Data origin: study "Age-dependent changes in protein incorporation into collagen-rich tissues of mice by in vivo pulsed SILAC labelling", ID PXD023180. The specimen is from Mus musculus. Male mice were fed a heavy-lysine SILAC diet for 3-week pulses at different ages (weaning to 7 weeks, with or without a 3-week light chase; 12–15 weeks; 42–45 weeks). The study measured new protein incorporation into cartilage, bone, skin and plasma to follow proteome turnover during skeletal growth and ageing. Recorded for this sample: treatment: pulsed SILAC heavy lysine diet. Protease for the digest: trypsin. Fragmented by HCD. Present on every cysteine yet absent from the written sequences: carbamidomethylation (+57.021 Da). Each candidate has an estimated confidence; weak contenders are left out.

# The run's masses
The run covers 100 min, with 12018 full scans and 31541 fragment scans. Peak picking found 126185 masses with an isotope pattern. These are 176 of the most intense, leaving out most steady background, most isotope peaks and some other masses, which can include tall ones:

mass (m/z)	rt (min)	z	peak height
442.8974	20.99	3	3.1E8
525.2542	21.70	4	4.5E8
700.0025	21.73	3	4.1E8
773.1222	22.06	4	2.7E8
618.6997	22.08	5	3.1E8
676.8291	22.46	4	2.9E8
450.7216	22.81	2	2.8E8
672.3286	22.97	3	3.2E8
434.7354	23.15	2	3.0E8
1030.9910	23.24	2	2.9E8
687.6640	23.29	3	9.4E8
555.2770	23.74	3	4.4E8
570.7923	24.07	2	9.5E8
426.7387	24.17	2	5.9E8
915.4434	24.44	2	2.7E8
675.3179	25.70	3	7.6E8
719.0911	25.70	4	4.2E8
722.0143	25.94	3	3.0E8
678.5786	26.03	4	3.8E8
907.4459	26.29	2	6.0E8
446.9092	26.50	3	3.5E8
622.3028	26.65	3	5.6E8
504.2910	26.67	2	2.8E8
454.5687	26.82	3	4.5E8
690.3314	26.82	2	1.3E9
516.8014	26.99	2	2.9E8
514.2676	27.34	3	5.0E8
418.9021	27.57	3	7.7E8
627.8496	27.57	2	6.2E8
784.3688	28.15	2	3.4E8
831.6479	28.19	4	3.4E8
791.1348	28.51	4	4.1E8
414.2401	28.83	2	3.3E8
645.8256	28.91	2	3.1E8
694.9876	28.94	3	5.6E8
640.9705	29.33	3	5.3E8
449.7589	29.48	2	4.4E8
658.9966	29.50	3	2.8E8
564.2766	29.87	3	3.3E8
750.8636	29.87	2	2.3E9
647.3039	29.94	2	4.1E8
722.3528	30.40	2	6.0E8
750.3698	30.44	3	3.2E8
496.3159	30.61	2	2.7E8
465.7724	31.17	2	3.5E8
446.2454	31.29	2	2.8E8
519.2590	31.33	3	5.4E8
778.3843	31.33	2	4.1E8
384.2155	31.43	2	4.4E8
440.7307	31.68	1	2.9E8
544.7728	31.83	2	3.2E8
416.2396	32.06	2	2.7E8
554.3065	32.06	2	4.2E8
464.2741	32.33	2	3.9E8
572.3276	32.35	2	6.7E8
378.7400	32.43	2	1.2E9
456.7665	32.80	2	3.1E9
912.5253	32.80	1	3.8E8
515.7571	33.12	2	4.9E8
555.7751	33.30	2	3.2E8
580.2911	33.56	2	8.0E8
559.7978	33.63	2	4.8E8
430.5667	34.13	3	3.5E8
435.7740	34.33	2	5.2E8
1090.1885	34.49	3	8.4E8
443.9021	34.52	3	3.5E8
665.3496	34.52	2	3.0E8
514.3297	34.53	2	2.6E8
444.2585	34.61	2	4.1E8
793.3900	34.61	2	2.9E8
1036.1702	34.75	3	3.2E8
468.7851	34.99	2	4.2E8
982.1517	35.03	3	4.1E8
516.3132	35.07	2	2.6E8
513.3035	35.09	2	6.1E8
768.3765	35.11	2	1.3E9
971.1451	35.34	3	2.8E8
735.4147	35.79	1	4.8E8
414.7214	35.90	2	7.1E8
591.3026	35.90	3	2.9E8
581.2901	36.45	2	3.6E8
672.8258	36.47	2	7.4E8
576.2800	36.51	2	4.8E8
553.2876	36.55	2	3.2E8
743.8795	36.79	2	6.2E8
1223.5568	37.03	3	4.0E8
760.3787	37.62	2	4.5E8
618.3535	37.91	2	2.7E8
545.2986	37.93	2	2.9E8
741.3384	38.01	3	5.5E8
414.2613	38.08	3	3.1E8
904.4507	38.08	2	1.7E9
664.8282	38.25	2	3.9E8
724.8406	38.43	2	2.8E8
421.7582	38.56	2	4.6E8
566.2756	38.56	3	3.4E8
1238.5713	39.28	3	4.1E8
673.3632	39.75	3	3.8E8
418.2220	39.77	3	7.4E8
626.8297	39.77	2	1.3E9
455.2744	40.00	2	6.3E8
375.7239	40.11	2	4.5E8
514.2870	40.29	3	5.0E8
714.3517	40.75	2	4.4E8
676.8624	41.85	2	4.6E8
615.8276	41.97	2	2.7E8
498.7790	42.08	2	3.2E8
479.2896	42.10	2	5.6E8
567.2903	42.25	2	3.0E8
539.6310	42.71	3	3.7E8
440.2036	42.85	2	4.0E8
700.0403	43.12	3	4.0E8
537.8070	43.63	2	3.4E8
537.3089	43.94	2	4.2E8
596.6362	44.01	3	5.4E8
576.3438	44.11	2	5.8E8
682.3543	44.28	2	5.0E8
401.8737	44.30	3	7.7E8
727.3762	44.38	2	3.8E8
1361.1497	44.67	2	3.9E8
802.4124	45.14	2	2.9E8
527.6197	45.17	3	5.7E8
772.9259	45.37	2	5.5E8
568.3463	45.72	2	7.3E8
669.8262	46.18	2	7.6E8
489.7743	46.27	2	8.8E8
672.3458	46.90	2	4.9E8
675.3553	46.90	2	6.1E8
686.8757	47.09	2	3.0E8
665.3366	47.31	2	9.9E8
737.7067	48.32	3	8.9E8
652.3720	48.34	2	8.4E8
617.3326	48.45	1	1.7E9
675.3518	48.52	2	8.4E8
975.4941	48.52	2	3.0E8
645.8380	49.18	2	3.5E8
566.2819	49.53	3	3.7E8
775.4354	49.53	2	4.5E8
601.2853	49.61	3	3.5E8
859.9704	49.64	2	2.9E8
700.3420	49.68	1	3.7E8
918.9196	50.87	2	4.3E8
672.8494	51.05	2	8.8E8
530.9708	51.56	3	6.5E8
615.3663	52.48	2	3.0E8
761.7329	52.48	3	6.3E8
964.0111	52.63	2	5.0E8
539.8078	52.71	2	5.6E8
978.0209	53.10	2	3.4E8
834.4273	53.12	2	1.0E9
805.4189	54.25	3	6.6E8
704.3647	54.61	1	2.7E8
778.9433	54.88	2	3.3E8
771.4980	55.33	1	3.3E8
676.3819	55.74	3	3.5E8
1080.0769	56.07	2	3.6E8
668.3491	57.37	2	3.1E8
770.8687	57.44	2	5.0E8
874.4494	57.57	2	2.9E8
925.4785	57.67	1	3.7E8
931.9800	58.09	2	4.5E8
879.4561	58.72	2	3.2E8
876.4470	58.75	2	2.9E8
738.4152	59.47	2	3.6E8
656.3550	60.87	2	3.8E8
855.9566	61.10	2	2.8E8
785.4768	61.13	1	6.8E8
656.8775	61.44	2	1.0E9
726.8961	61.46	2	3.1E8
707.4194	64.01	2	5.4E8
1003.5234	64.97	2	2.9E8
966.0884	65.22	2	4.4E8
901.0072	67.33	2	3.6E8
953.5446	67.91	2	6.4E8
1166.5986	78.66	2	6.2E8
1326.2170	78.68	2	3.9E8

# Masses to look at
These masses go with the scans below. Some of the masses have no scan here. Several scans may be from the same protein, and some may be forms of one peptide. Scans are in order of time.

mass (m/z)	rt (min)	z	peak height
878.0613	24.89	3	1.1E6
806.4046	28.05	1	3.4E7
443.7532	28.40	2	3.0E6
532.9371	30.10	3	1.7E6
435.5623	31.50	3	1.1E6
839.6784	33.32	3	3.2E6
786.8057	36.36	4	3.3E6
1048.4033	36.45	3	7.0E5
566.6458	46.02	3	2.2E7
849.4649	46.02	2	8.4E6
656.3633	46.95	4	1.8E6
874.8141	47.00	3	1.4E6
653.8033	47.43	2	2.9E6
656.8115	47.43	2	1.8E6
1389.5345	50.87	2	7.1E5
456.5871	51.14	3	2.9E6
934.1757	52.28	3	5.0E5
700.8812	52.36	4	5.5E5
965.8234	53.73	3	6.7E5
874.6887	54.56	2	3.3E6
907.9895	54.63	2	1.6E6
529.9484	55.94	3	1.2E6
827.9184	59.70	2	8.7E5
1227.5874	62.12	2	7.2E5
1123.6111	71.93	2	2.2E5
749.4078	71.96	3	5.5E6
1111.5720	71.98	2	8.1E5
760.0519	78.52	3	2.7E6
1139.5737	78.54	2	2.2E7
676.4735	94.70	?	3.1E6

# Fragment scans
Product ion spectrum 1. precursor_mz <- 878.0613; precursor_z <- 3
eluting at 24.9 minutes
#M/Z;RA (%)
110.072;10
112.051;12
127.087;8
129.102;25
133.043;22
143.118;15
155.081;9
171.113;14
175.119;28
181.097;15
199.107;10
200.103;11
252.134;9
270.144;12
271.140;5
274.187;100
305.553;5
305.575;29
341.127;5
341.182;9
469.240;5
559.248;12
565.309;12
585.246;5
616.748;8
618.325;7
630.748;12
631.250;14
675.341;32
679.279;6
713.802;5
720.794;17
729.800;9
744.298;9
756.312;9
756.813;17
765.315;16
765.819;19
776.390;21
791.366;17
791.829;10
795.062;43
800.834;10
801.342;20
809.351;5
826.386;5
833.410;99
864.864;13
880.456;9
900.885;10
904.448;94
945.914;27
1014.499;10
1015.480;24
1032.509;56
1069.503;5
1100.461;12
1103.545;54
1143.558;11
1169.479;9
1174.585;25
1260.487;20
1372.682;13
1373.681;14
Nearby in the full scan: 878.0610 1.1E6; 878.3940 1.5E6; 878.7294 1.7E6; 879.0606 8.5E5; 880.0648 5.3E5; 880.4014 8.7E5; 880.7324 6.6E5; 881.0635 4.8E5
Peak assignments: 175.119 y1 | 274.187 y2 | 618.325 y5 | 675.341 y6 | 776.390 y7 | 833.410 y8 | 904.448 y9 | 1032.509 y10 | 1103.545 y11 | 1174.585 y12 | 1372.682 y14 | 171.113 b2 | 565.309 b5 | 826.386 b7 | 1100.461 b10 | 1260.487 b11 | 630.748 b11²⁺ | 679.279 b12²⁺ | 729.800 b13²⁺ | 765.315 b14²⁺ | 800.834 b15²⁺ | 864.864 b16²⁺ | 1014.499 y10-H2O | 1015.480 y10-NH3 | 945.914 y19-NH3²⁺ | 720.794 b13-H2O²⁺ | 756.312 b14-H2O²⁺ | 791.829 b15-H2O²⁺ | 143.118 a2 | 181.097 int. PT-H2O | 199.107 int. PT | 200.103 int. AQ | 252.134 int. PTA-H2O | 270.144 int. PTA | 271.140 int. AAQ | 341.182 int. PTAA | 469.240 int. PTAAQ | 110.072 imm H | 133.043 imm C(cam) | 631.250 b11²⁺ 13C | 765.819 b14²⁺ 13C | 1373.681 y14 13C
Sequence: GLKEHCTGGCCPTAAQAGTGQTDVR (near certain)
From: Tenascin XB (Tnxb, A0A5F8MPH8)

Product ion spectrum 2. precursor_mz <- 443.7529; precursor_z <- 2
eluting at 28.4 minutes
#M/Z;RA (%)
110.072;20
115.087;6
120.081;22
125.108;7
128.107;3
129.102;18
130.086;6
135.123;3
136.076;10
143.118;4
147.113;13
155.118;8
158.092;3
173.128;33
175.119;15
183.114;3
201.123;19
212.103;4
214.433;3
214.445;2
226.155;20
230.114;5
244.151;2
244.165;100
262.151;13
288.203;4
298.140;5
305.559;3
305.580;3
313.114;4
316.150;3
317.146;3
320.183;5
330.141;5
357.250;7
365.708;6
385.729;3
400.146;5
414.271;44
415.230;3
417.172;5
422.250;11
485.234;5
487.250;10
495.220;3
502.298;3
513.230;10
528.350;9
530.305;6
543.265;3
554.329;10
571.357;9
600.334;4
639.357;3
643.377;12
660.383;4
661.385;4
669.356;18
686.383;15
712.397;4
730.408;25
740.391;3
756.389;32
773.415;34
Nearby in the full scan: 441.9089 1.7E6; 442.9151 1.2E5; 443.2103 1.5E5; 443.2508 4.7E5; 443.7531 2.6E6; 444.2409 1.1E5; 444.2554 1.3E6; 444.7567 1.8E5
Peak assignments: 147.113 y1 | 244.165 y2 | 357.250 y3 | 414.271 y4 | 571.357 y5 | 686.383 y6 | 773.415 y7 | 201.123 b2 | 316.150 b3 | 740.391 b7 | 129.102 y1-H2O | 130.086 y1-NH3 | 226.155 y2-H2O | 554.329 y5-NH3 | 669.356 y6-NH3 | 756.389 y7-NH3 | 183.114 b2-H2O | 298.140 b3-H2O | 513.230 b5-NH3 | 173.128 a2 | 712.397 a7 | 330.141 int. DR(+0.98)G | 417.172 int. SDR(+0.98)G
Sequence: LSDR(+0.98)GLPK (very likely)
From: Prolargin (Prelp, Q9JK53)

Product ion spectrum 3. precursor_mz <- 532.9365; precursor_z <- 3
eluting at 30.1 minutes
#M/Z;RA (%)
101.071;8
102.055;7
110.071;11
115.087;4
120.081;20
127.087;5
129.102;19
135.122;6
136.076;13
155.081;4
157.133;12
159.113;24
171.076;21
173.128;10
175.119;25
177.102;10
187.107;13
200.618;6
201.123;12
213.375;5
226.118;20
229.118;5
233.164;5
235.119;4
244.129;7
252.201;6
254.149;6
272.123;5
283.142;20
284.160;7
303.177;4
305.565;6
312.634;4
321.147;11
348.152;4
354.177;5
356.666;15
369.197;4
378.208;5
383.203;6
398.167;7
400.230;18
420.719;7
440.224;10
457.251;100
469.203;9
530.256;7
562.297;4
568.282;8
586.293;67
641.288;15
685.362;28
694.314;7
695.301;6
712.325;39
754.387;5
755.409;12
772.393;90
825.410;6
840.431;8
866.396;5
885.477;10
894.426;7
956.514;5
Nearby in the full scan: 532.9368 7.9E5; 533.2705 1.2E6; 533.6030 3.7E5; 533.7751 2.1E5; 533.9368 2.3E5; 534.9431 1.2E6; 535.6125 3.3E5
Peak assignments: 175.119 y1 | 303.177 y2 | 400.230 y3 | 200.618 y3²⁺ | 457.251 y4 | 586.293 y5 | 685.362 y6 | 772.393 y7 | 885.477 y8 | 956.514 y9 | 244.129 b2 | 641.288 b6 | 321.147 b6²⁺ | 712.325 b7 | 356.666 b7²⁺ | 825.410 b8 | 383.203 y3-NH3 | 440.224 y4-NH3 | 568.282 y5-H2O | 754.387 y7-H2O | 226.118 b2-H2O | 171.076 b3-H2O²⁺ | 398.167 b4-H2O | 312.634 b6-NH3²⁺ | 694.314 b7-H2O | 695.301 b7-NH3 | 348.152 b7-NH3²⁺ | 894.426 b9-H2O | 127.087 int. GP-CO | 155.081 int. GP | 159.113 int. SV-CO | 173.128 int. IS-CO | 187.107 int. SV | 201.123 int. IS | 229.118 int. VE | 283.142 int. GPQ | 354.177 int. GPQA | 101.071 imm Q | 102.055 imm E
Sequence: DKDGPQAISVEGPQR (near certain)
From: Tenascin XB (Tnxb, A0A5F8MPH8)

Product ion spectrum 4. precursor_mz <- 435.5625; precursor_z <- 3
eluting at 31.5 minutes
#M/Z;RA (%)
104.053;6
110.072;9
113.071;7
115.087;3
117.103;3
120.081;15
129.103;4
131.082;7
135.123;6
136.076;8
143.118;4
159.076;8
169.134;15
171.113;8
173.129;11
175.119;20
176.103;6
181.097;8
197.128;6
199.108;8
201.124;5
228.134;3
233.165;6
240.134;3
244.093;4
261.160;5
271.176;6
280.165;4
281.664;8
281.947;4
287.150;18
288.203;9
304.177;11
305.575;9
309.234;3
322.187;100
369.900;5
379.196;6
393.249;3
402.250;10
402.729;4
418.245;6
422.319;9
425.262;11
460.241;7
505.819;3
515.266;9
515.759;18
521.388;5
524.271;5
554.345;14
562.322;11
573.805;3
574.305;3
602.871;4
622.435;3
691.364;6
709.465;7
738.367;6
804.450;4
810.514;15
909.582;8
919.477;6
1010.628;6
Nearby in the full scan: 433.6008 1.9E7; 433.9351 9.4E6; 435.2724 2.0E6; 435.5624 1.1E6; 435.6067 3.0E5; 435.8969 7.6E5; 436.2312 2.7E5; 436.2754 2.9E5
Peak assignments: 175.119 y1 | 288.203 y2 | 425.262 y3 | 562.322 y4 | 281.664 y4²⁺ | 691.364 y5 | 804.450 y6 | 402.729 y6²⁺ | 919.477 y7 | 460.241 y7²⁺ | 524.271 y8²⁺ | 573.805 y9²⁺ | 159.076 b2 | 271.176 y2-NH3 | 515.266 y8-H2O²⁺ | 515.759 y8-NH3²⁺ | 240.134 b3-H2O | 131.082 a2 | 110.072 imm H | 574.305 y9²⁺ 13C
Sequence: GTVQDLEHHLR (near certain)
From: Tenascin XB (Tnxb, A0A5F8MPH8)

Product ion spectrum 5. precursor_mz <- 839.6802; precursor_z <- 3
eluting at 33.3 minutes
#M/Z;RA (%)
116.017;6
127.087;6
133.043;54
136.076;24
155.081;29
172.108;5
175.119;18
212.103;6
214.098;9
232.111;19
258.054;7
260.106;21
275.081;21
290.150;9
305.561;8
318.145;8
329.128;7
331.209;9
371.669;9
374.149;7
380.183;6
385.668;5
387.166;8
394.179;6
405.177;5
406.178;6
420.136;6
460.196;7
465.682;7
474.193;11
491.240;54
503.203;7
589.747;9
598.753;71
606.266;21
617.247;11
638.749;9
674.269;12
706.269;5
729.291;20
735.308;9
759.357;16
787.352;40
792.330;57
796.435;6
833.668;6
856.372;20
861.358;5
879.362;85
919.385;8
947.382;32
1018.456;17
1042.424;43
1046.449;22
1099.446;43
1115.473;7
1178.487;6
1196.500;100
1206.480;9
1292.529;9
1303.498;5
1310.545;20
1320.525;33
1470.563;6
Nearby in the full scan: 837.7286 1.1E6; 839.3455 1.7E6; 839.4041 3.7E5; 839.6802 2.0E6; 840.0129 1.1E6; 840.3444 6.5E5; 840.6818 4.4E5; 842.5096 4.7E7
Peak assignments: 175.119 y1 | 331.209 y3 | 491.240 y4 | 606.266 y5 | 735.308 y6 | 792.330 y7 | 879.362 y8 | 1042.424 y9 | 1099.446 y10 | 1196.500 y11 | 598.753 y11²⁺ | 1310.545 y12 | 1470.563 y13 | 503.203 b4 | 617.247 b5 | 674.269 b6 | 787.352 b7 | 394.179 b7²⁺ | 947.382 b8 | 474.193 b8²⁺ | 1046.449 b9 | 1206.480 b10 | 1320.525 b11 | 861.358 y8-H2O | 1178.487 y11-H2O | 589.747 y11-H2O²⁺ | 1292.529 y12-H2O | 329.128 b6-NH3²⁺ | 385.668 b7-NH3²⁺ | 465.682 b8-NH3²⁺ | 1303.498 b11-NH3 | 729.291 b13-NH3²⁺ | 759.357 a7 | 919.385 a8 | 1018.456 a9 | 833.668 precursor-NH3³⁺ | 127.087 int. PG-CO | 155.081 int. PG | 212.103 int. NP | 232.111 int. CV-CO | 260.106 int. CV | 275.081 int. CN | 318.145 int. PGY | 374.149 int. VCN | 405.177 int. PGYS | 420.136 int. CVC | 133.043 imm C(cam) | 136.076 imm Y
Sequence: GRCENGLCVCNPGYSGEDCGVR as its M+1 isotope (near certain)
From: Tenascin XB (Tnxb, A0A5F8MPH8)

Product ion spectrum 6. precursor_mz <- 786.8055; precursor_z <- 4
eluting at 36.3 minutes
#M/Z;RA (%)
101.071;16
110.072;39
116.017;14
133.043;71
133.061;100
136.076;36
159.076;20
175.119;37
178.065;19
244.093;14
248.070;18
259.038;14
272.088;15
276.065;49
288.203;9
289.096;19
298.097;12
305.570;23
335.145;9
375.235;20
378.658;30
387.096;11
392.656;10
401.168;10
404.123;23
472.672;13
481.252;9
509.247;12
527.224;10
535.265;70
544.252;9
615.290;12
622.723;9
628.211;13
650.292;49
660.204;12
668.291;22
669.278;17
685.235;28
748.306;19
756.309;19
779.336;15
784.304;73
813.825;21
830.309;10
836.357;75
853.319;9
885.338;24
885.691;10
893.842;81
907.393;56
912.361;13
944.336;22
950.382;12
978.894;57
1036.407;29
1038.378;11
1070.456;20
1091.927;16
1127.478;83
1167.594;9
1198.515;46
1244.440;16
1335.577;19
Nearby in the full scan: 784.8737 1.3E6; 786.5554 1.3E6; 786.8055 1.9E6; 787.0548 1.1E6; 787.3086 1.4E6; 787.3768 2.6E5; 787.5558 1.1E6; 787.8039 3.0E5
Peak assignments: 175.119 y1 | 288.203 y2 | 375.235 y3 | 535.265 y4 | 650.292 y5 | 779.336 y6 | 836.357 y7 | 907.393 y8 | 1070.456 y9 | 1127.478 y10 | 1198.515 y11 | 1335.577 y12 | 668.291 y12²⁺ | 748.306 y13²⁺ | 813.825 y14²⁺ | 893.842 y15²⁺ | 950.382 y16²⁺ | 978.894 y17²⁺ | 1036.407 y18²⁺ | 276.065 b2 | 628.211 b5 | 685.235 b6 | 784.304 b7 | 392.656 b7²⁺ | 944.336 b8 | 472.672 b8²⁺ | 1244.440 b11 | 622.723 b11²⁺ | 527.224 y9-NH3²⁺ | 1091.927 y19-NH3²⁺ | 248.070 a2 | 756.309 a7 | 244.093 int. QD | 289.096 int. CQ | 298.097 int. CH | 404.123 int. CQD | 101.071 imm Q | 110.072 imm H | 133.043 imm C(cam) | 136.076 imm Y
Sequence: DCSQHGVCQDGLCMCHAGYAGEDCSIR as its M+1 isotope (near certain)
From: Tenascin XB (Tnxb, A0A5F8MPH8)

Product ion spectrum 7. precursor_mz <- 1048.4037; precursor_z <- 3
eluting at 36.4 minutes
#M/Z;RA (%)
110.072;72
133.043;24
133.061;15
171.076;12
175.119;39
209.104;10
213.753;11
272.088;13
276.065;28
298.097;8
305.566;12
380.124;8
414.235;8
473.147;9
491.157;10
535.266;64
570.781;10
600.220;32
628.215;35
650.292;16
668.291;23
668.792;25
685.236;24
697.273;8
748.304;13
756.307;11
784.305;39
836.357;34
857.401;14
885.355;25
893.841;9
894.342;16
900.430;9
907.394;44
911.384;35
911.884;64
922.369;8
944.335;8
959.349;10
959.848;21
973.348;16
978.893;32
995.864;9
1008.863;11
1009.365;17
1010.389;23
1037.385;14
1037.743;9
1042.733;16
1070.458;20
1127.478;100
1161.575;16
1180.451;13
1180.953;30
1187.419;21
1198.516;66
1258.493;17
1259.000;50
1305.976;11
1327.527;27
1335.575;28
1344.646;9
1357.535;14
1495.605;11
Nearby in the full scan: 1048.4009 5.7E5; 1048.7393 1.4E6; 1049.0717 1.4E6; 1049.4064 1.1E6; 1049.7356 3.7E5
Peak assignments: 175.119 y1 | 535.266 y4 | 650.292 y5 | 836.357 y7 | 907.394 y8 | 1070.458 y9 | 1127.478 y10 | 1198.516 y11 | 1335.575 y12 | 668.291 y12²⁺ | 1495.605 y13 | 748.304 y13²⁺ | 893.841 y15²⁺ | 978.893 y17²⁺ | 1180.451 y20²⁺ | 1258.493 y22²⁺ | 276.065 b2 | 491.157 b4 | 628.215 b5 | 685.236 b6 | 784.305 b7 | 944.335 b8 | 1187.419 b10 | 1357.535 b12 | 973.348 b16²⁺ | 1008.863 b17²⁺ | 1037.385 b18²⁺ | 473.147 b4-H2O | 600.220 a5 | 756.307 a7 | 1042.733 precursor-NH3³⁺ | 209.104 int. HA | 298.097 int. CH | 110.072 imm H | 133.043 imm C(cam) | 668.792 y12²⁺ 13C | 894.342 y15²⁺ 13C | 1009.365 b17²⁺ 13C | 1180.953 y20²⁺ 13C
Sequence: DCSQHGVCQDGLCMCHAGYAGEDCSIR (near certain)
From: Tenascin XB (Tnxb, A0A5F8MPH8)

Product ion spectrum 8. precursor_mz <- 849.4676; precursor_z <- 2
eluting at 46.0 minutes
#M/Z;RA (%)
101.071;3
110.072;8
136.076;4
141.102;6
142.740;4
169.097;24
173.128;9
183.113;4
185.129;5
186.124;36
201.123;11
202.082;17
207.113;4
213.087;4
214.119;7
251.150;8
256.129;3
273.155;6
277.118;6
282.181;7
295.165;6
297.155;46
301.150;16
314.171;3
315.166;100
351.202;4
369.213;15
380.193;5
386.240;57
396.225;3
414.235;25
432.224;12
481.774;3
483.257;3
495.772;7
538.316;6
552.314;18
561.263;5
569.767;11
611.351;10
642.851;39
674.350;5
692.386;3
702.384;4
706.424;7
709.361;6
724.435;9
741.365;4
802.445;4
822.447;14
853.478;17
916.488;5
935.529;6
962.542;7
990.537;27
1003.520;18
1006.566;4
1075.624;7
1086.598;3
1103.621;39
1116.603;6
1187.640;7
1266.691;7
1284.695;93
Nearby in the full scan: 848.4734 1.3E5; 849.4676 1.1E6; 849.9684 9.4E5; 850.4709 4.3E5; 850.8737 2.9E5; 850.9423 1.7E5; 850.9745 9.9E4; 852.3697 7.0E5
Peak assignments: 295.165 y2 | 432.224 y3 | 561.263 y4 | 674.350 y5 | 802.445 y6 | 916.488 y7 | 1003.520 y8 | 1116.603 y9 | 1187.640 y10 | 1284.695 y11 | 642.851 y11²⁺ | 692.386 y12²⁺ | 201.123 b2 | 315.166 b3 | 414.235 b4 | 702.384 b13²⁺ | 183.113 b2-H2O | 297.155 b3-H2O | 396.225 b4-H2O | 1006.566 b10-H2O | 173.128 a2 | 386.240 a4 | 141.102 int. PA-CO | 169.097 int. PA | 185.129 int. AI | 186.124 int. NV-CO | 202.082 int. SN | 214.119 int. NV | 251.150 int. HL | 282.181 int. PAI | 301.150 int. SNV | 369.213 int. PAIS | 380.193 int. LEH | 483.257 int. PAISN | 611.351 int. PAISNK | 110.072 imm H | 136.076 imm Y
Sequence: ISNVPAISNKLEHLY (near certain)
From: Prolargin (Prelp, Q9JK53)

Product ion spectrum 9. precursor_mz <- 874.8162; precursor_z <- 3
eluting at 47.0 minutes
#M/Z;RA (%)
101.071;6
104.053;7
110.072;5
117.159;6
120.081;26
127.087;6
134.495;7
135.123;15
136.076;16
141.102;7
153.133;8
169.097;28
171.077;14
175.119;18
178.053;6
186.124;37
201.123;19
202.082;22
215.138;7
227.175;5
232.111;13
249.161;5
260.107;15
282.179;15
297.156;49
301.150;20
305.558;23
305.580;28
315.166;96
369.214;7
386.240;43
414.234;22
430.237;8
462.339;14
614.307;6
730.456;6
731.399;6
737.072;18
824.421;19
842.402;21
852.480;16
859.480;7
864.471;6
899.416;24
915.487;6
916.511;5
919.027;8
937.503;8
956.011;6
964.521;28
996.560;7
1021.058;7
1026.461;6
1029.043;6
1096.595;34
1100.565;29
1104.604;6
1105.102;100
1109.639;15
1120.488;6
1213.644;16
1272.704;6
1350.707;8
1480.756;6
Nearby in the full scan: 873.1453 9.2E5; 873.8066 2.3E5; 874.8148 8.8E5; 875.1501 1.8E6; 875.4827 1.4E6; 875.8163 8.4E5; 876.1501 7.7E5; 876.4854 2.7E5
Against scan 8, the neutral mass is about 924.51 Da heavier. The peaks in common include that scan's b2, b3 and b4. Moved by the same mass, divided by the ion's charge: that scan's y11²⁺ to 1105.102 (y19²⁺ here).
Peak assignments: 153.133 y1 | 282.179 y2 | 824.421 y7 | 937.503 y8 | 1100.565 y9 | 1213.644 y10 | 1350.707 y11 | 964.521 y16²⁺ | 1021.058 y17²⁺ | 1105.102 y19²⁺ | 201.123 b2 | 315.166 b3 | 414.234 b4 | 135.123 y1-H2O | 956.011 y16-NH3²⁺ | 1096.595 y19-NH3²⁺ | 297.156 b3-H2O | 386.240 a4 | 141.102 int. PA-CO | 169.097 int. PA | 202.082 int. SN | 249.161 int. NK(+6.02) | 301.150 int. SNV | 369.214 int. PAIS | 110.072 imm H | 136.076 imm Y
Sequence: ISNVPAISNK(+6.02)LEHLYLNNNSIEK(+6.02) (near certain)
From: Prolargin (Prelp, Q9JK53)

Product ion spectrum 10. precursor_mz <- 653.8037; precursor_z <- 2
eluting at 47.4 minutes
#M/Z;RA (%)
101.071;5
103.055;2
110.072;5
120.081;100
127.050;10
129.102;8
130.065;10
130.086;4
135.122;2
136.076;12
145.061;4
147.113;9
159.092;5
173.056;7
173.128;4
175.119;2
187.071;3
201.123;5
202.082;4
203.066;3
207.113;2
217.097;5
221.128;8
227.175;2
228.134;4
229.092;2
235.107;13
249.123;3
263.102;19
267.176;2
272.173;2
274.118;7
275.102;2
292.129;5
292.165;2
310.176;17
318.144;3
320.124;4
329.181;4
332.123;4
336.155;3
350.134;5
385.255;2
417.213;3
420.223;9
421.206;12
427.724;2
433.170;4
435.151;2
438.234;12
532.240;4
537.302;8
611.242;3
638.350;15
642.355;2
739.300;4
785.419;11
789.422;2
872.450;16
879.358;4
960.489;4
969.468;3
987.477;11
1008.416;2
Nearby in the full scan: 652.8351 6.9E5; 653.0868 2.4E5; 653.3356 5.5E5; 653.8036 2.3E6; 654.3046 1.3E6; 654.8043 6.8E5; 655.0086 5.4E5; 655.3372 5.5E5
Peak assignments: 147.113 y1 | 310.176 y2 | 438.234 y3 | 537.302 y4 | 638.350 y5 | 785.419 y6 | 872.450 y7 | 987.477 y8 | 173.056 b2 | 320.124 b3 | 435.151 b4 | 129.102 y1-H2O | 130.086 y1-NH3 | 292.165 y2-H2O | 420.223 y3-H2O | 421.206 y3-NH3 | 427.724 y7-H2O²⁺ | 969.468 y8-H2O | 145.061 a2 | 292.129 a3 | 173.128 int. TV-CO | 201.123 int. TV | 203.066 int. DS | 207.113 int. SF-CO | 217.097 int. SF-H2O | 221.128 int. FT-CO | 228.134 int. VQ | 235.107 int. SF | 249.123 int. FT | 263.102 int. DF | 318.144 int. SFT-H2O | 329.181 int. TVQ | 332.123 int. FDS-H2O | 336.155 int. SFT | 350.134 int. FDS | 101.071 imm Q | 120.081 imm F | 136.076 imm Y
Sequence: GDFDSFTVQYK (near certain)
From: Tenascin XB (Tnxb, A0A5F8MPH8)

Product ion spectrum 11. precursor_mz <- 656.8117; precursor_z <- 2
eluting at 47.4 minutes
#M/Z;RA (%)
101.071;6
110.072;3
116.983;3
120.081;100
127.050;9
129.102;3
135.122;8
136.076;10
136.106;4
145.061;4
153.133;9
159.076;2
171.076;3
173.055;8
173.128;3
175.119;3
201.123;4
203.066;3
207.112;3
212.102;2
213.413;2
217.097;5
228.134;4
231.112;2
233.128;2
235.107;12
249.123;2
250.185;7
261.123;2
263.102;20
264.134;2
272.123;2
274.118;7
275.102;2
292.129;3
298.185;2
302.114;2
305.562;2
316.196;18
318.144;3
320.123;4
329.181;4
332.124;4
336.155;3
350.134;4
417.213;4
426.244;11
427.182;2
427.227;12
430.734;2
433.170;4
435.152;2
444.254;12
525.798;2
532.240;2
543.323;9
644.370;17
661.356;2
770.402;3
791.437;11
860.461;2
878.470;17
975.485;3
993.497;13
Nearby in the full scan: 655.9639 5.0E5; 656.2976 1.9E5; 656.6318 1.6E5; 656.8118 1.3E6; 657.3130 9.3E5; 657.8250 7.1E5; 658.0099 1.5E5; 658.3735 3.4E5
Against scan 10, this peptide measures about 6.02 Da heavier. Shared peaks include scan 10's b2, b3 and b4. Shifted by that mass: scan 10's y1 to 153.133, y2 to 316.196, y3 to 444.254, y4 to 543.323, y5 to 644.370.
Peak assignments: 153.133 y1 | 316.196 y2 | 444.254 y3 | 543.323 y4 | 644.370 y5 | 791.437 y6 | 878.470 y7 | 993.497 y8 | 173.055 b2 | 320.123 b3 | 435.152 b4 | 135.122 y1-H2O | 136.106 y1-NH3 | 298.185 y2-H2O | 426.244 y3-H2O | 427.227 y3-NH3 | 860.461 y7-H2O | 430.734 y7-H2O²⁺ | 975.485 y8-H2O | 302.114 b3-H2O | 145.061 a2 | 292.129 a3 | 173.128 int. TV-CO | 201.123 int. TV | 203.066 int. DS | 207.112 int. SF-CO | 217.097 int. SF-H2O | 228.134 int. VQ | 231.112 int. FT-H2O | 235.107 int. SF | 249.123 int. FT | 263.102 int. DF | 318.144 int. SFT-H2O | 329.181 int. TVQ | 332.124 int. FDS-H2O | 336.155 int. SFT | 350.134 int. FDS | 101.071 imm Q | 120.081 imm F | 136.076 imm Y
Sequence: GDFDSFTVQYK(+6.02) (near certain)
From: Tenascin XB (Tnxb, A0A5F8MPH8)

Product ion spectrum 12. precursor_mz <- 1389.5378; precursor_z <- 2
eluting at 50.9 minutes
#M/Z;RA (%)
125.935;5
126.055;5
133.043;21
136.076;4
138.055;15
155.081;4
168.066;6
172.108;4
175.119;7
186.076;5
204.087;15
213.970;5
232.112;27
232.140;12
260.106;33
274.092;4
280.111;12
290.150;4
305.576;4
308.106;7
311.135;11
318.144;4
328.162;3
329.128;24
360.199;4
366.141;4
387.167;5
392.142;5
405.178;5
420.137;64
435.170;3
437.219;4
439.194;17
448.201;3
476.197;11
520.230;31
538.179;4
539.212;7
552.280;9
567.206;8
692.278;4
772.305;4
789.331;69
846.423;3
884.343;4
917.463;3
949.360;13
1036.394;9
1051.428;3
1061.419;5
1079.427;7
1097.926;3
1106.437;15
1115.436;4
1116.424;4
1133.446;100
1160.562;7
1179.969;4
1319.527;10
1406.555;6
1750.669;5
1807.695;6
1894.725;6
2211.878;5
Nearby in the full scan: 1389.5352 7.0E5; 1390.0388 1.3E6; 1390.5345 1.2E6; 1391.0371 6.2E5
Peak assignments: 175.119 y1 | 232.140 y2 | 360.199 y3 | 520.230 y4 | 692.278 y6 | 789.331 y7 | 949.360 y8 | 1036.394 y9 | 1133.446 y10 | 1319.527 y11 | 1406.555 y12 | 1750.669 y15 | 1807.695 y16 | 1894.725 y17 | 2211.878 y20 | 1106.437 y20²⁺ | 1179.969 y21²⁺ | 260.106 b2 | 420.137 b3 | 567.206 b4 | 884.343 b7 | 772.305 y7-NH3 | 1115.436 y10-H2O | 1116.424 y10-NH3 | 1097.926 y20-NH3²⁺ | 133.043 a1 | 232.112 a2 | 392.142 a3 | 539.212 a4 | 155.081 int. PG | 280.111 int. CF-CO | 308.106 int. CF | 318.144 int. PGY | 405.178 int. PGYS | 136.076 imm Y
Sequence: CVCFPGYSGPSCSWPSCPGDCQGR (near certain)
From: Tenascin XB (Tnxb, A0A5F8MPH8)

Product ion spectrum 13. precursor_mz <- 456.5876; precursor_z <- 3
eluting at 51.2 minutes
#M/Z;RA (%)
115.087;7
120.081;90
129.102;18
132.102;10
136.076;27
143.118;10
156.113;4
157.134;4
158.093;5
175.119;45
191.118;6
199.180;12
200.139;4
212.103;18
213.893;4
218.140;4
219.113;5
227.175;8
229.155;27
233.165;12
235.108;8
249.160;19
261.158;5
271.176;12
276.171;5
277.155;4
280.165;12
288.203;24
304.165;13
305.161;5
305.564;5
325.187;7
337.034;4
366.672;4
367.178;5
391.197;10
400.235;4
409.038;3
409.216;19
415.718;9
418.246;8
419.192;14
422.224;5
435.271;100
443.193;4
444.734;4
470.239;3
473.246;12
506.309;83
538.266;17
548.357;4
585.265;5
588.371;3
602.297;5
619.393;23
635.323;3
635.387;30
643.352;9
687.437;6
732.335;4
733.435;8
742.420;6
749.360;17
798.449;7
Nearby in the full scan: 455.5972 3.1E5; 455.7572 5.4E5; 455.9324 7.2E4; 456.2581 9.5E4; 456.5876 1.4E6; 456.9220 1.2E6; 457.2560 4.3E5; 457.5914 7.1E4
Peak assignments: 175.119 y1 | 288.203 y2 | 435.271 y3 | 218.140 y3²⁺ | 506.309 y4 | 619.393 y5 | 733.435 y6 | 276.171 b2 | 391.197 b3 | 538.266 b4 | 635.323 b5 | 749.360 b6 | 158.093 y1-NH3 | 271.176 y2-NH3 | 418.246 y3-NH3 | 732.335 b6-NH3 | 366.672 b6-NH3²⁺ | 191.118 int. AF-CO | 212.103 int. PN | 219.113 int. AF | 233.165 int. FI-CO | 261.158 int. FI | 325.187 int. PNL | 120.081 imm F
Sequence: FKDFPNLAFIR (near certain)
From: Prolargin (Prelp, Q9JK53)

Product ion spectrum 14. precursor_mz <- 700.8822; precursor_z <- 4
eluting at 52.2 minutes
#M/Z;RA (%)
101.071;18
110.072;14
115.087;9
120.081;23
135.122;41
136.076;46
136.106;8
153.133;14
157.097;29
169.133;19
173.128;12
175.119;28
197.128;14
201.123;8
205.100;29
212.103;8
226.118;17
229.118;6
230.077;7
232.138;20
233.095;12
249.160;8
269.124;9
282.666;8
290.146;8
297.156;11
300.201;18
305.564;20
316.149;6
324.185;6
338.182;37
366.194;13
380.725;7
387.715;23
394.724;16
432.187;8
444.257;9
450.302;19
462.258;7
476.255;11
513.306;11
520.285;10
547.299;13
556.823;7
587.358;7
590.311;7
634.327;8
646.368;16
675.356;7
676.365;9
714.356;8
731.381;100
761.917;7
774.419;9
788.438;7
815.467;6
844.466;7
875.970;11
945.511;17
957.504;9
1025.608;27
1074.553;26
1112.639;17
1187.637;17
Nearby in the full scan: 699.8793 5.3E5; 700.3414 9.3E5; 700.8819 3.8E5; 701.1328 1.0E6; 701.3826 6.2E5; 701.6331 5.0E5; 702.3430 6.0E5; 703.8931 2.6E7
Peak assignments: 153.133 y1 | 300.201 y2 | 232.138 y3²⁺ | 520.285 y4 | 634.327 y5 | 731.381 y6 | 366.194 y6²⁺ | 844.466 y7 | 945.511 y8 | 1074.553 y9 | 1187.637 y10 | 761.917 y13²⁺ | 875.970 y15²⁺ | 957.504 y16²⁺ | 676.365 y17³⁺ | 197.128 b2 | 646.368 b6 | 774.419 b7 | 387.715 b7²⁺ | 444.257 b8²⁺ | 135.122 y1-H2O | 136.106 y1-NH3 | 714.356 y6-NH3 | 169.133 a2 | 201.123 int. LD-CO | 212.103 int. PN | 226.118 int. PQ | 229.118 int. LD | 249.160 int. NK(+6.02) | 269.124 int. PNG | 297.156 int. PQA | 316.149 int. LDS | 432.187 int. PNGY | 547.299 int. PQAIH | 675.356 int. PQAIHQ | 101.071 imm Q | 110.072 imm H | 120.081 imm F | 136.076 imm Y
Sequence: VPQAIHQLYLDSNK(+6.02)IETIPNGYFK(+6.02) (near certain)
From: Prolargin (Prelp, Q9JK53)

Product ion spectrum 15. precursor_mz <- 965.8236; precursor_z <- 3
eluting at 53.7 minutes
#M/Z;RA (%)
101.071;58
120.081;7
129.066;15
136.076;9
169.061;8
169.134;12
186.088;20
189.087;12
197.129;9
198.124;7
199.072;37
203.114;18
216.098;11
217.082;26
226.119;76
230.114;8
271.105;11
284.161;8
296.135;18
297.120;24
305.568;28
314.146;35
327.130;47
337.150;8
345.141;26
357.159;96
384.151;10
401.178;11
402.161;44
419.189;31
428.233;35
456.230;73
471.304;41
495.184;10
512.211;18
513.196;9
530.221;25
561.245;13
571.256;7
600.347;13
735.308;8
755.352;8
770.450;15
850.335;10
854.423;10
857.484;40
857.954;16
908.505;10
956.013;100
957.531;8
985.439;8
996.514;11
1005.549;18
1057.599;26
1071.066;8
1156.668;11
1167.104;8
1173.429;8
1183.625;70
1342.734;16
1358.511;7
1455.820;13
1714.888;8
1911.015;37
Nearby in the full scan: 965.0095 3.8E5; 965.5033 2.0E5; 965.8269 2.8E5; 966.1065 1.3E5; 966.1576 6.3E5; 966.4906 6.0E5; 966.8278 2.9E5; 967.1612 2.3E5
Peak assignments: 471.304 y4 | 600.347 y5 | 770.450 y7 | 857.484 y8 | 1057.599 y10 | 1156.668 y11 | 1342.734 y13 | 1455.820 y14 | 1714.888 y17 | 857.954 y17²⁺ | 1911.015 y19 | 956.013 y19²⁺ | 1005.549 y20²⁺ | 1071.066 y21²⁺ | 1183.625 y23²⁺ | 217.082 b2 | 345.141 b3 | 402.161 b4 | 530.221 b5 | 985.439 b9 | 199.072 b2-H2O | 327.130 b3-H2O | 384.151 b4-H2O | 512.211 b5-H2O | 513.196 b5-NH3 | 189.087 a2 | 169.134 int. VP-CO | 186.088 int. QG | 197.129 int. VP | 198.124 int. QP-CO | 226.119 int. QP | 230.114 int. TQ | 284.161 int. PVS | 314.146 int. QGQ | 357.159 int. PQM | 456.230 int. PQMV | 101.071 imm Q
Sequence: DTQGQPQMVPVSGDLGEVTVSGLEPARK (near certain)
From: Tenascin XB (Tnxb, A0A5F8MPH8)

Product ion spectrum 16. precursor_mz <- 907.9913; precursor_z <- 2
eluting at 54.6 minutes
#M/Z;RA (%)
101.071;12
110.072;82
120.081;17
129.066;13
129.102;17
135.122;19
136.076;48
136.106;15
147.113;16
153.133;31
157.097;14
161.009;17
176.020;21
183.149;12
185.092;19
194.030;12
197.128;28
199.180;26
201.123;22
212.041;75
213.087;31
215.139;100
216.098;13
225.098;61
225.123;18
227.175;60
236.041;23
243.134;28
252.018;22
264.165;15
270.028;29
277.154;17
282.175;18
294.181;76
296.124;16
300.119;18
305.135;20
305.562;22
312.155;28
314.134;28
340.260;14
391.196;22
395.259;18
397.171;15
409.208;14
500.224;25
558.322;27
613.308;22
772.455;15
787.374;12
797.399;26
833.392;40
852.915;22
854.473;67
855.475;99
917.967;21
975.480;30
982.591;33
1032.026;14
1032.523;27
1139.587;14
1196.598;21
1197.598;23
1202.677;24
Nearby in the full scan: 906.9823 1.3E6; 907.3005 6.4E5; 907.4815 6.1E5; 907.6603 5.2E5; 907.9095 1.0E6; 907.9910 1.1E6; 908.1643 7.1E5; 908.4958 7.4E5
Peak assignments: 153.133 y1 | 282.175 y2 | 395.259 y3 | 558.322 y4 | 772.455 y6 | 982.591 y8 | 1202.677 y10 | 225.098 b2 | 500.224 b4 | 613.308 b5 | 833.392 b7 | 135.122 y1-H2O | 136.106 y1-NH3 | 264.165 y2-H2O | 101.071 imm Q | 110.072 imm H | 120.081 imm F | 136.076 imm Y
Sequence: HSQFIGYPITLYLEK(+6.02) (near certain)
From: Heat shock protein HSP 90-beta (Hsp90ab1, P11499)

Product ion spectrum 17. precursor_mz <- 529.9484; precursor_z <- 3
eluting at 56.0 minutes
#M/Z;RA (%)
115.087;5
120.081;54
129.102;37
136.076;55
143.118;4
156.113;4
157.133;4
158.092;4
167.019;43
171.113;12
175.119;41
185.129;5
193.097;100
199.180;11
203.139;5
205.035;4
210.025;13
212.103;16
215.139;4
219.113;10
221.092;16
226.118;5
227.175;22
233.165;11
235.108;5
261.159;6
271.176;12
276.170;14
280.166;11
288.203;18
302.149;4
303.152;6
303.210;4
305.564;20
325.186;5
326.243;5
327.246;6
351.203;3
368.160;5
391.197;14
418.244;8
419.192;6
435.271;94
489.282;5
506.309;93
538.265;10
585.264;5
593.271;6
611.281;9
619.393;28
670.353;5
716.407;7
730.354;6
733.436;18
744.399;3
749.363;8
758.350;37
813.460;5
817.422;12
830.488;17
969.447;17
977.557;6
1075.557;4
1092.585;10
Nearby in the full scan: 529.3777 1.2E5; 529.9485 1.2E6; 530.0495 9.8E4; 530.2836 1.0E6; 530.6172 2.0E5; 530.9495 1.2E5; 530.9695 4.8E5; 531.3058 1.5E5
Relative to scan 13, this peptide measures about 220.08 Da heavier. Recurring here: that scan's y1, y2, y3, y4, y5 and y6. Shifted by that mass: scan 13's b3 to 611.281 (b5 here), b4 to 758.350 (b6 here), b6 to 969.447 (b8 here).
Peak assignments: 175.119 y1 | 288.203 y2 | 435.271 y3 | 506.309 y4 | 619.393 y5 | 733.436 y6 | 830.488 y7 | 977.557 y8 | 489.282 y8²⁺ | 1092.585 y9 | 221.092 b2 | 368.160 b3 | 611.281 b5 | 758.350 b6 | 969.447 b8 | 158.092 y1-NH3 | 271.176 y2-NH3 | 418.244 y3-NH3 | 716.407 y6-NH3 | 813.460 y7-NH3 | 1075.557 y9-NH3 | 593.271 b5-H2O | 193.097 a2 | 730.354 a6 | 157.133 int. LA-CO | 185.129 int. LA | 212.103 int. PN | 219.113 int. AF | 233.165 int. FI-CO | 261.159 int. FI | 276.170 int. FK | 325.186 int. PNL | 391.197 int. FKD | 538.265 int. FKDF | 120.081 imm F | 136.076 imm Y
Sequence: GYFKDFPNLAFIR (near certain)
From: Prolargin (Prelp, Q9JK53)

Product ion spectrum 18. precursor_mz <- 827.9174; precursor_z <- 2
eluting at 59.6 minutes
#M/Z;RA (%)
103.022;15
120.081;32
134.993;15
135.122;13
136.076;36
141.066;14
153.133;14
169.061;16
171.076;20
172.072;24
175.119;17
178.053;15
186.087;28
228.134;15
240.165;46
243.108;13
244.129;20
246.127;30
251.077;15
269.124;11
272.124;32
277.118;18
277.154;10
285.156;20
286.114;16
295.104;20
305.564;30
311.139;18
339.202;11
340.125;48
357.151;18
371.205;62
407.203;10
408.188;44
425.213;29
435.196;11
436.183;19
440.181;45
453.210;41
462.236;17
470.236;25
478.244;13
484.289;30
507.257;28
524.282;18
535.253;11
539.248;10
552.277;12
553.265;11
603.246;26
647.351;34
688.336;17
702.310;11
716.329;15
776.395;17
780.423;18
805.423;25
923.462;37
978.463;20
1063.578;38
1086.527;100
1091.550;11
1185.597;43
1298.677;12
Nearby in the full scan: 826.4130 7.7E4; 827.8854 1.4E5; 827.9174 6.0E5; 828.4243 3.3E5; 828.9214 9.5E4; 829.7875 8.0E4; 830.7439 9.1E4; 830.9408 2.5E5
Peak assignments: 153.133 y1 | 240.165 y2 | 371.205 y3 | 484.289 y4 | 647.351 y5 | 776.395 y6 | 923.462 y7 | 462.236 y7²⁺ | 1086.527 y8 | 1185.597 y9 | 1298.677 y10 | 186.087 b2 | 243.108 b3 | 357.151 b4 | 470.236 b5 | 135.122 y1-H2O | 535.253 y8-NH3²⁺ | 169.061 b2-NH3 | 340.125 b4-NH3 | 453.210 b5-NH3 | 552.277 b6-NH3 | 172.072 int. NG | 228.134 int. NL | 277.118 int. FE | 277.154 int. YI | 285.156 int. GNL | 286.114 int. NGN | 311.139 int. YF | 440.181 int. YFE | 539.248 int. VYFE | 553.265 int. FEYI | 603.246 int. YFEY | 120.081 imm F | 136.076 imm Y
Sequence: ANGNLVYFEYIMSK(+6.02) (near certain)
From: Prolyl 4-hydroxylase subunit alpha-1 (P4ha1, Q60715)

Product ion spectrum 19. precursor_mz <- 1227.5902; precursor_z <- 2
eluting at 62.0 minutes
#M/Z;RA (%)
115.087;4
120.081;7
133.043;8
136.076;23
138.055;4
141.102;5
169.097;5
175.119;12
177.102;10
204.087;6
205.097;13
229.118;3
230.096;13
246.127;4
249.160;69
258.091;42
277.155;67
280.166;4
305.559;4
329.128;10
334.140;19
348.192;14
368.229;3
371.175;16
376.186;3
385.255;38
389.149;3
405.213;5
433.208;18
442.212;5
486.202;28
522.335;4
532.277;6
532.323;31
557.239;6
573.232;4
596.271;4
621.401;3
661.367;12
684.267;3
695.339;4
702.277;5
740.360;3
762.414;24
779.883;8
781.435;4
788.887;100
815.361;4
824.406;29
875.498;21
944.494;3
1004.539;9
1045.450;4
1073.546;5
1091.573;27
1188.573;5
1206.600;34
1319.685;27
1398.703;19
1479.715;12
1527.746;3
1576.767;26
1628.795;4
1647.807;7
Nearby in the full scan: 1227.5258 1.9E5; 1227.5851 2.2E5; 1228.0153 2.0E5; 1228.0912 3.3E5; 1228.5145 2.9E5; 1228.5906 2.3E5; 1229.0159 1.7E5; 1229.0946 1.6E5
Peak assignments: 522.335 y4 | 621.401 y5 | 781.435 y6 | 944.494 y7 | 1073.546 y8 | 1188.573 y9 | 1398.703 y11 | 1527.746 y12 | 1628.795 y13 | 205.097 b2 | 334.140 b3 | 433.208 b4 | 532.277 b5 | 695.339 b6 | 177.102 a2 | 405.213 a4 | 120.081 imm F | 133.043 imm C(cam) | 136.076 imm Y
Sequence: GFEVVYMTEPIDEYCVQQLK(+6.02) (near certain)
From: Heat shock protein HSP 90-beta (Hsp90ab1, P11499)

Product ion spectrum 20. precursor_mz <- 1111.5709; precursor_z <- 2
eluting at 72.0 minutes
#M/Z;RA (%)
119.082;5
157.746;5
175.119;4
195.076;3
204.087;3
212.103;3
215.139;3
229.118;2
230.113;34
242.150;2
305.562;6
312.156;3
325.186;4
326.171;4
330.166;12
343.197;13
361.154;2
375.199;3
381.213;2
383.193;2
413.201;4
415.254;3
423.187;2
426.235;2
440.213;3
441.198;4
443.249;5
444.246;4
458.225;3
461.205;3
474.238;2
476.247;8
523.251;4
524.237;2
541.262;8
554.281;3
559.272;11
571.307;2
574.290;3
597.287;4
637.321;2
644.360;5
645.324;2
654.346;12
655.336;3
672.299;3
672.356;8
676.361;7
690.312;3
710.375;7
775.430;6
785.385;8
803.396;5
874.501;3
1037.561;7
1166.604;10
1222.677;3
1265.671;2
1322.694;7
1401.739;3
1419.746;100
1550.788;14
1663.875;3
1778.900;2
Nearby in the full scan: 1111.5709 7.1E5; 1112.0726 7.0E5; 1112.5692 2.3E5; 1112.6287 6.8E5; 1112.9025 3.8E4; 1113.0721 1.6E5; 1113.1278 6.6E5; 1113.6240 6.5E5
Peak assignments: 175.119 y1 | 375.199 y3 | 476.247 y4 | 676.361 y6 | 775.430 y7 | 874.501 y8 | 1037.561 y9 | 1166.604 y10 | 1265.671 y11 | 1322.694 y12 | 1419.746 y13 | 710.375 y13²⁺ | 1550.788 y14 | 1663.875 y15 | 1778.900 y16 | 230.113 b2 | 343.197 b3 | 444.246 b4 | 559.272 b5 | 672.356 b6 | 803.396 b7 | 1401.739 y13-H2O | 212.103 b2-H2O | 325.186 b3-H2O | 326.171 b3-NH3 | 426.235 b4-H2O | 541.262 b5-H2O | 654.346 b6-H2O | 655.336 b6-NH3 | 785.385 b7-H2O | 644.360 a6 | 215.139 int. LT | 229.118 int. DL | 242.150 int. QL | 312.156 int. LTD-H2O | 330.166 int. LTD | 383.193 int. PGVE | 443.249 int. LTDL | 458.225 int. QLTD | 461.205 int. TDLM | 645.324 int. PGVEYV
Sequence: TQLTDLMPGVEYVVTVTAER (near certain)
From: Tenascin XB (Tnxb, A0A5F8MPH8)

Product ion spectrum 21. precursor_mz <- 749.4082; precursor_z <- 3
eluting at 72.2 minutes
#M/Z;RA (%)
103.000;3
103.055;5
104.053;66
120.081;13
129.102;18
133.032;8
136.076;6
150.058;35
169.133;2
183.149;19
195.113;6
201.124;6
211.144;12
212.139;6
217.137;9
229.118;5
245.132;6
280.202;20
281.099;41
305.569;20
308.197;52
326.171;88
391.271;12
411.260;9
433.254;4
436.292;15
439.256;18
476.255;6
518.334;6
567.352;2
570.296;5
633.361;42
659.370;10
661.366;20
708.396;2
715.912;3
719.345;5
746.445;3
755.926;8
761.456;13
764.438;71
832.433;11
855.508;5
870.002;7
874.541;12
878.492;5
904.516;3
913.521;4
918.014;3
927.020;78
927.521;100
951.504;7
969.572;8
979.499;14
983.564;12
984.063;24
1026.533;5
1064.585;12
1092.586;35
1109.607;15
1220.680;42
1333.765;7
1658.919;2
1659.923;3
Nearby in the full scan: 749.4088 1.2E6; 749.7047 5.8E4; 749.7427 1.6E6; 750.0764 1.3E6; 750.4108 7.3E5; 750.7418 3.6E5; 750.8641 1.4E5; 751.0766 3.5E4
Peak assignments: 150.058 y1 | 281.099 y2 | 719.345 y6 | 1026.533 y9 | 433.254 b3 | 661.366 b5 | 832.433 b7 | 979.499 b8 | 1092.586 b9 | 1220.680 b10 | 659.370 b11²⁺ | 764.438 b13²⁺ | 927.020 b16²⁺ | 983.564 b17²⁺ | 755.926 b13-NH3²⁺ | 918.014 b16-H2O²⁺ | 951.504 a8 | 1064.585 a9 | 183.149 int. PI-CO | 195.113 int. PP | 201.124 int. LD-CO | 211.144 int. PI | 217.137 int. LM-CO | 229.118 int. LD | 245.132 int. LM | 308.197 int. PPI | 326.171 int. PLD | 436.292 int. LKPP | 439.256 int. IPLD | 518.334 int. PPIPL | 570.296 int. PLDLM | 633.361 int. PPIPLD | 104.053 imm M | 120.081 imm F | 136.076 imm Y | 927.521 b16²⁺ 13C | 984.063 b17²⁺ 13C
Sequence: YLRLDGNFLKPPIPLDLMM (near certain)
From: Prolargin (Prelp, Q9JK53)

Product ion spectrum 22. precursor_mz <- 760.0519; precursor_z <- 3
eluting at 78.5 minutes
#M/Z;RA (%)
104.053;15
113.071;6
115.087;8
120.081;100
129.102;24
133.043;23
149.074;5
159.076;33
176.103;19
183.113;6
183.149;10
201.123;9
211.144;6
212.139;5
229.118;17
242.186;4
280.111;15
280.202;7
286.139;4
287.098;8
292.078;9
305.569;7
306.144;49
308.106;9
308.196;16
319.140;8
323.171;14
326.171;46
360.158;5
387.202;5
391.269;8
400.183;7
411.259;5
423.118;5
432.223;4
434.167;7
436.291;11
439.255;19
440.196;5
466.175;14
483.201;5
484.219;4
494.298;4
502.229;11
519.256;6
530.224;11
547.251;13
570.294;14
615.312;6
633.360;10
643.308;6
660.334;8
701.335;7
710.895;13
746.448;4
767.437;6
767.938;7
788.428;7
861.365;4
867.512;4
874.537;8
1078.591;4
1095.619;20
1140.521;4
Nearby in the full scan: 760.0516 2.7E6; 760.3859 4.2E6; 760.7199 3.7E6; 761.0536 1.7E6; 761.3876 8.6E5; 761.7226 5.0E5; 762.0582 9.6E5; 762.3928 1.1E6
Peak assignments: 176.103 y1 | 323.171 y2 | 483.201 y3 | 229.118 b2 | 286.139 b3 | 400.183 b4 | 547.251 b5 | 660.334 b6 | 788.428 b7 | 1095.619 b10 | 710.895 b13²⁺ | 767.437 b14²⁺ | 159.076 y1-NH3 | 306.144 y2-NH3 | 466.175 y3-NH3 | 530.224 b5-NH3 | 643.308 b6-NH3 | 1078.591 b10-NH3 | 201.123 a2 | 519.256 a5 | 183.149 int. PI-CO | 211.144 int. PI | 242.186 int. LK | 280.111 int. CF-CO | 287.098 int. DGN | 292.078 int. MC | 308.106 int. CF | 308.196 int. PPI | 319.140 int. GNF | 326.171 int. PLD | 360.158 int. DLM | 423.118 int. MMC | 432.223 int. GNFL | 434.167 int. DGNF | 436.291 int. LKPP | 439.255 int. IPLD | 570.294 int. PLDLM | 633.360 int. PPIPLD | 701.335 int. PLDLMM | 104.053 imm M | 120.081 imm F | 133.043 imm C(cam) | 767.938 b14²⁺ 13C
Sequence: LDGNFLKPPIPLDLMMCFR(+0.98) (very likely)
From: Prolargin (Prelp, Q9JK53)

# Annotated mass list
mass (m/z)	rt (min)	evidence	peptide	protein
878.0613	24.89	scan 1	GLKEHCTGGCCPTAAQAGTGQTDVR	Tnxb
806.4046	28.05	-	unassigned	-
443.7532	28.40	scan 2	LSDR(+0.98)GLPK	Prelp
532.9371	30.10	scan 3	DKDGPQAISVEGPQR	Tnxb
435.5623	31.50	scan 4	GTVQDLEHHLR	Tnxb
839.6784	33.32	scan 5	GRCENGLCVCNPGYSGEDCGVR as its M+1 isotope	Tnxb
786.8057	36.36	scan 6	DCSQHGVCQDGLCMCHAGYAGEDCSIR as its M+1 isotope	Tnxb
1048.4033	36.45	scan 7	DCSQHGVCQDGLCMCHAGYAGEDCSIR	Tnxb
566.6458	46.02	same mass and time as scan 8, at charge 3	ISNVPAISNKLEHLY	Prelp
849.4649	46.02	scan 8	ISNVPAISNKLEHLY	Prelp
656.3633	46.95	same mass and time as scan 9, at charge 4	ISNVPAISNK(+6.02)LEHLYLNNNSIEK(+6.02)	Prelp
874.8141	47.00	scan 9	ISNVPAISNK(+6.02)LEHLYLNNNSIEK(+6.02)	Prelp
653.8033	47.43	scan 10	GDFDSFTVQYK	Tnxb
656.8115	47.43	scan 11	GDFDSFTVQYK(+6.02)	Tnxb
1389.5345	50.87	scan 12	CVCFPGYSGPSCSWPSCPGDCQGR	Tnxb
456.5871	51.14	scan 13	FKDFPNLAFIR	Prelp
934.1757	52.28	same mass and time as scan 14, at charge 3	VPQAIHQLYLDSNK(+6.02)IETIPNGYFK(+6.02)	Prelp
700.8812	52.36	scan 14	VPQAIHQLYLDSNK(+6.02)IETIPNGYFK(+6.02)	Prelp
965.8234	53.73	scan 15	DTQGQPQMVPVSGDLGEVTVSGLEPARK	Tnxb
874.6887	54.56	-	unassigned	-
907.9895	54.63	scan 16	HSQFIGYPITLYLEK(+6.02)	Hsp90ab1
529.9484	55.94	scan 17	GYFKDFPNLAFIR	Prelp
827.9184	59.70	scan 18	ANGNLVYFEYIMSK(+6.02)	P4ha1
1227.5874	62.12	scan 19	GFEVVYMTEPIDEYCVQQLK(+6.02)	Hsp90ab1
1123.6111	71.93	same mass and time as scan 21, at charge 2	YLRLDGNFLKPPIPLDLMM	Prelp
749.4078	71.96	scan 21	YLRLDGNFLKPPIPLDLMM	Prelp
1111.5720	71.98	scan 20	TQLTDLMPGVEYVVTVTAER	Tnxb
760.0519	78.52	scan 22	LDGNFLKPPIPLDLMMCFR(+0.98)	Prelp
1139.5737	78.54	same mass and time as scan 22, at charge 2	LDGNFLKPPIPLDLMMCFR(+0.98)	Prelp
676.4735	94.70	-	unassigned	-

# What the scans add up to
- Scans 1, 3, 4, 5, 6, 7, 10, 11, 12, 15 and 20: 9 peptides of Tenascin XB (Tnxb, A0A5F8MPH8). These scans cover residues 105-129, 189-212, 275-296, 580-606, 880-899, 979-989, 1327-1341, 1728-1738 and 3414-3441 of its 4356 residues.
- Scans 2, 8, 9, 13, 14, 17, 21 and 22: 8 peptides of Prolargin (Prelp, Q9JK53). These scans cover residues 236-268, 274-281, 299-321 and 350-371 of its 378 residues.
- Scans 16 and 19: 2 peptides of Heat shock protein HSP 90-beta (Hsp90ab1, P11499). These scans cover residues 205-219 and 507-526 of its 724 residues.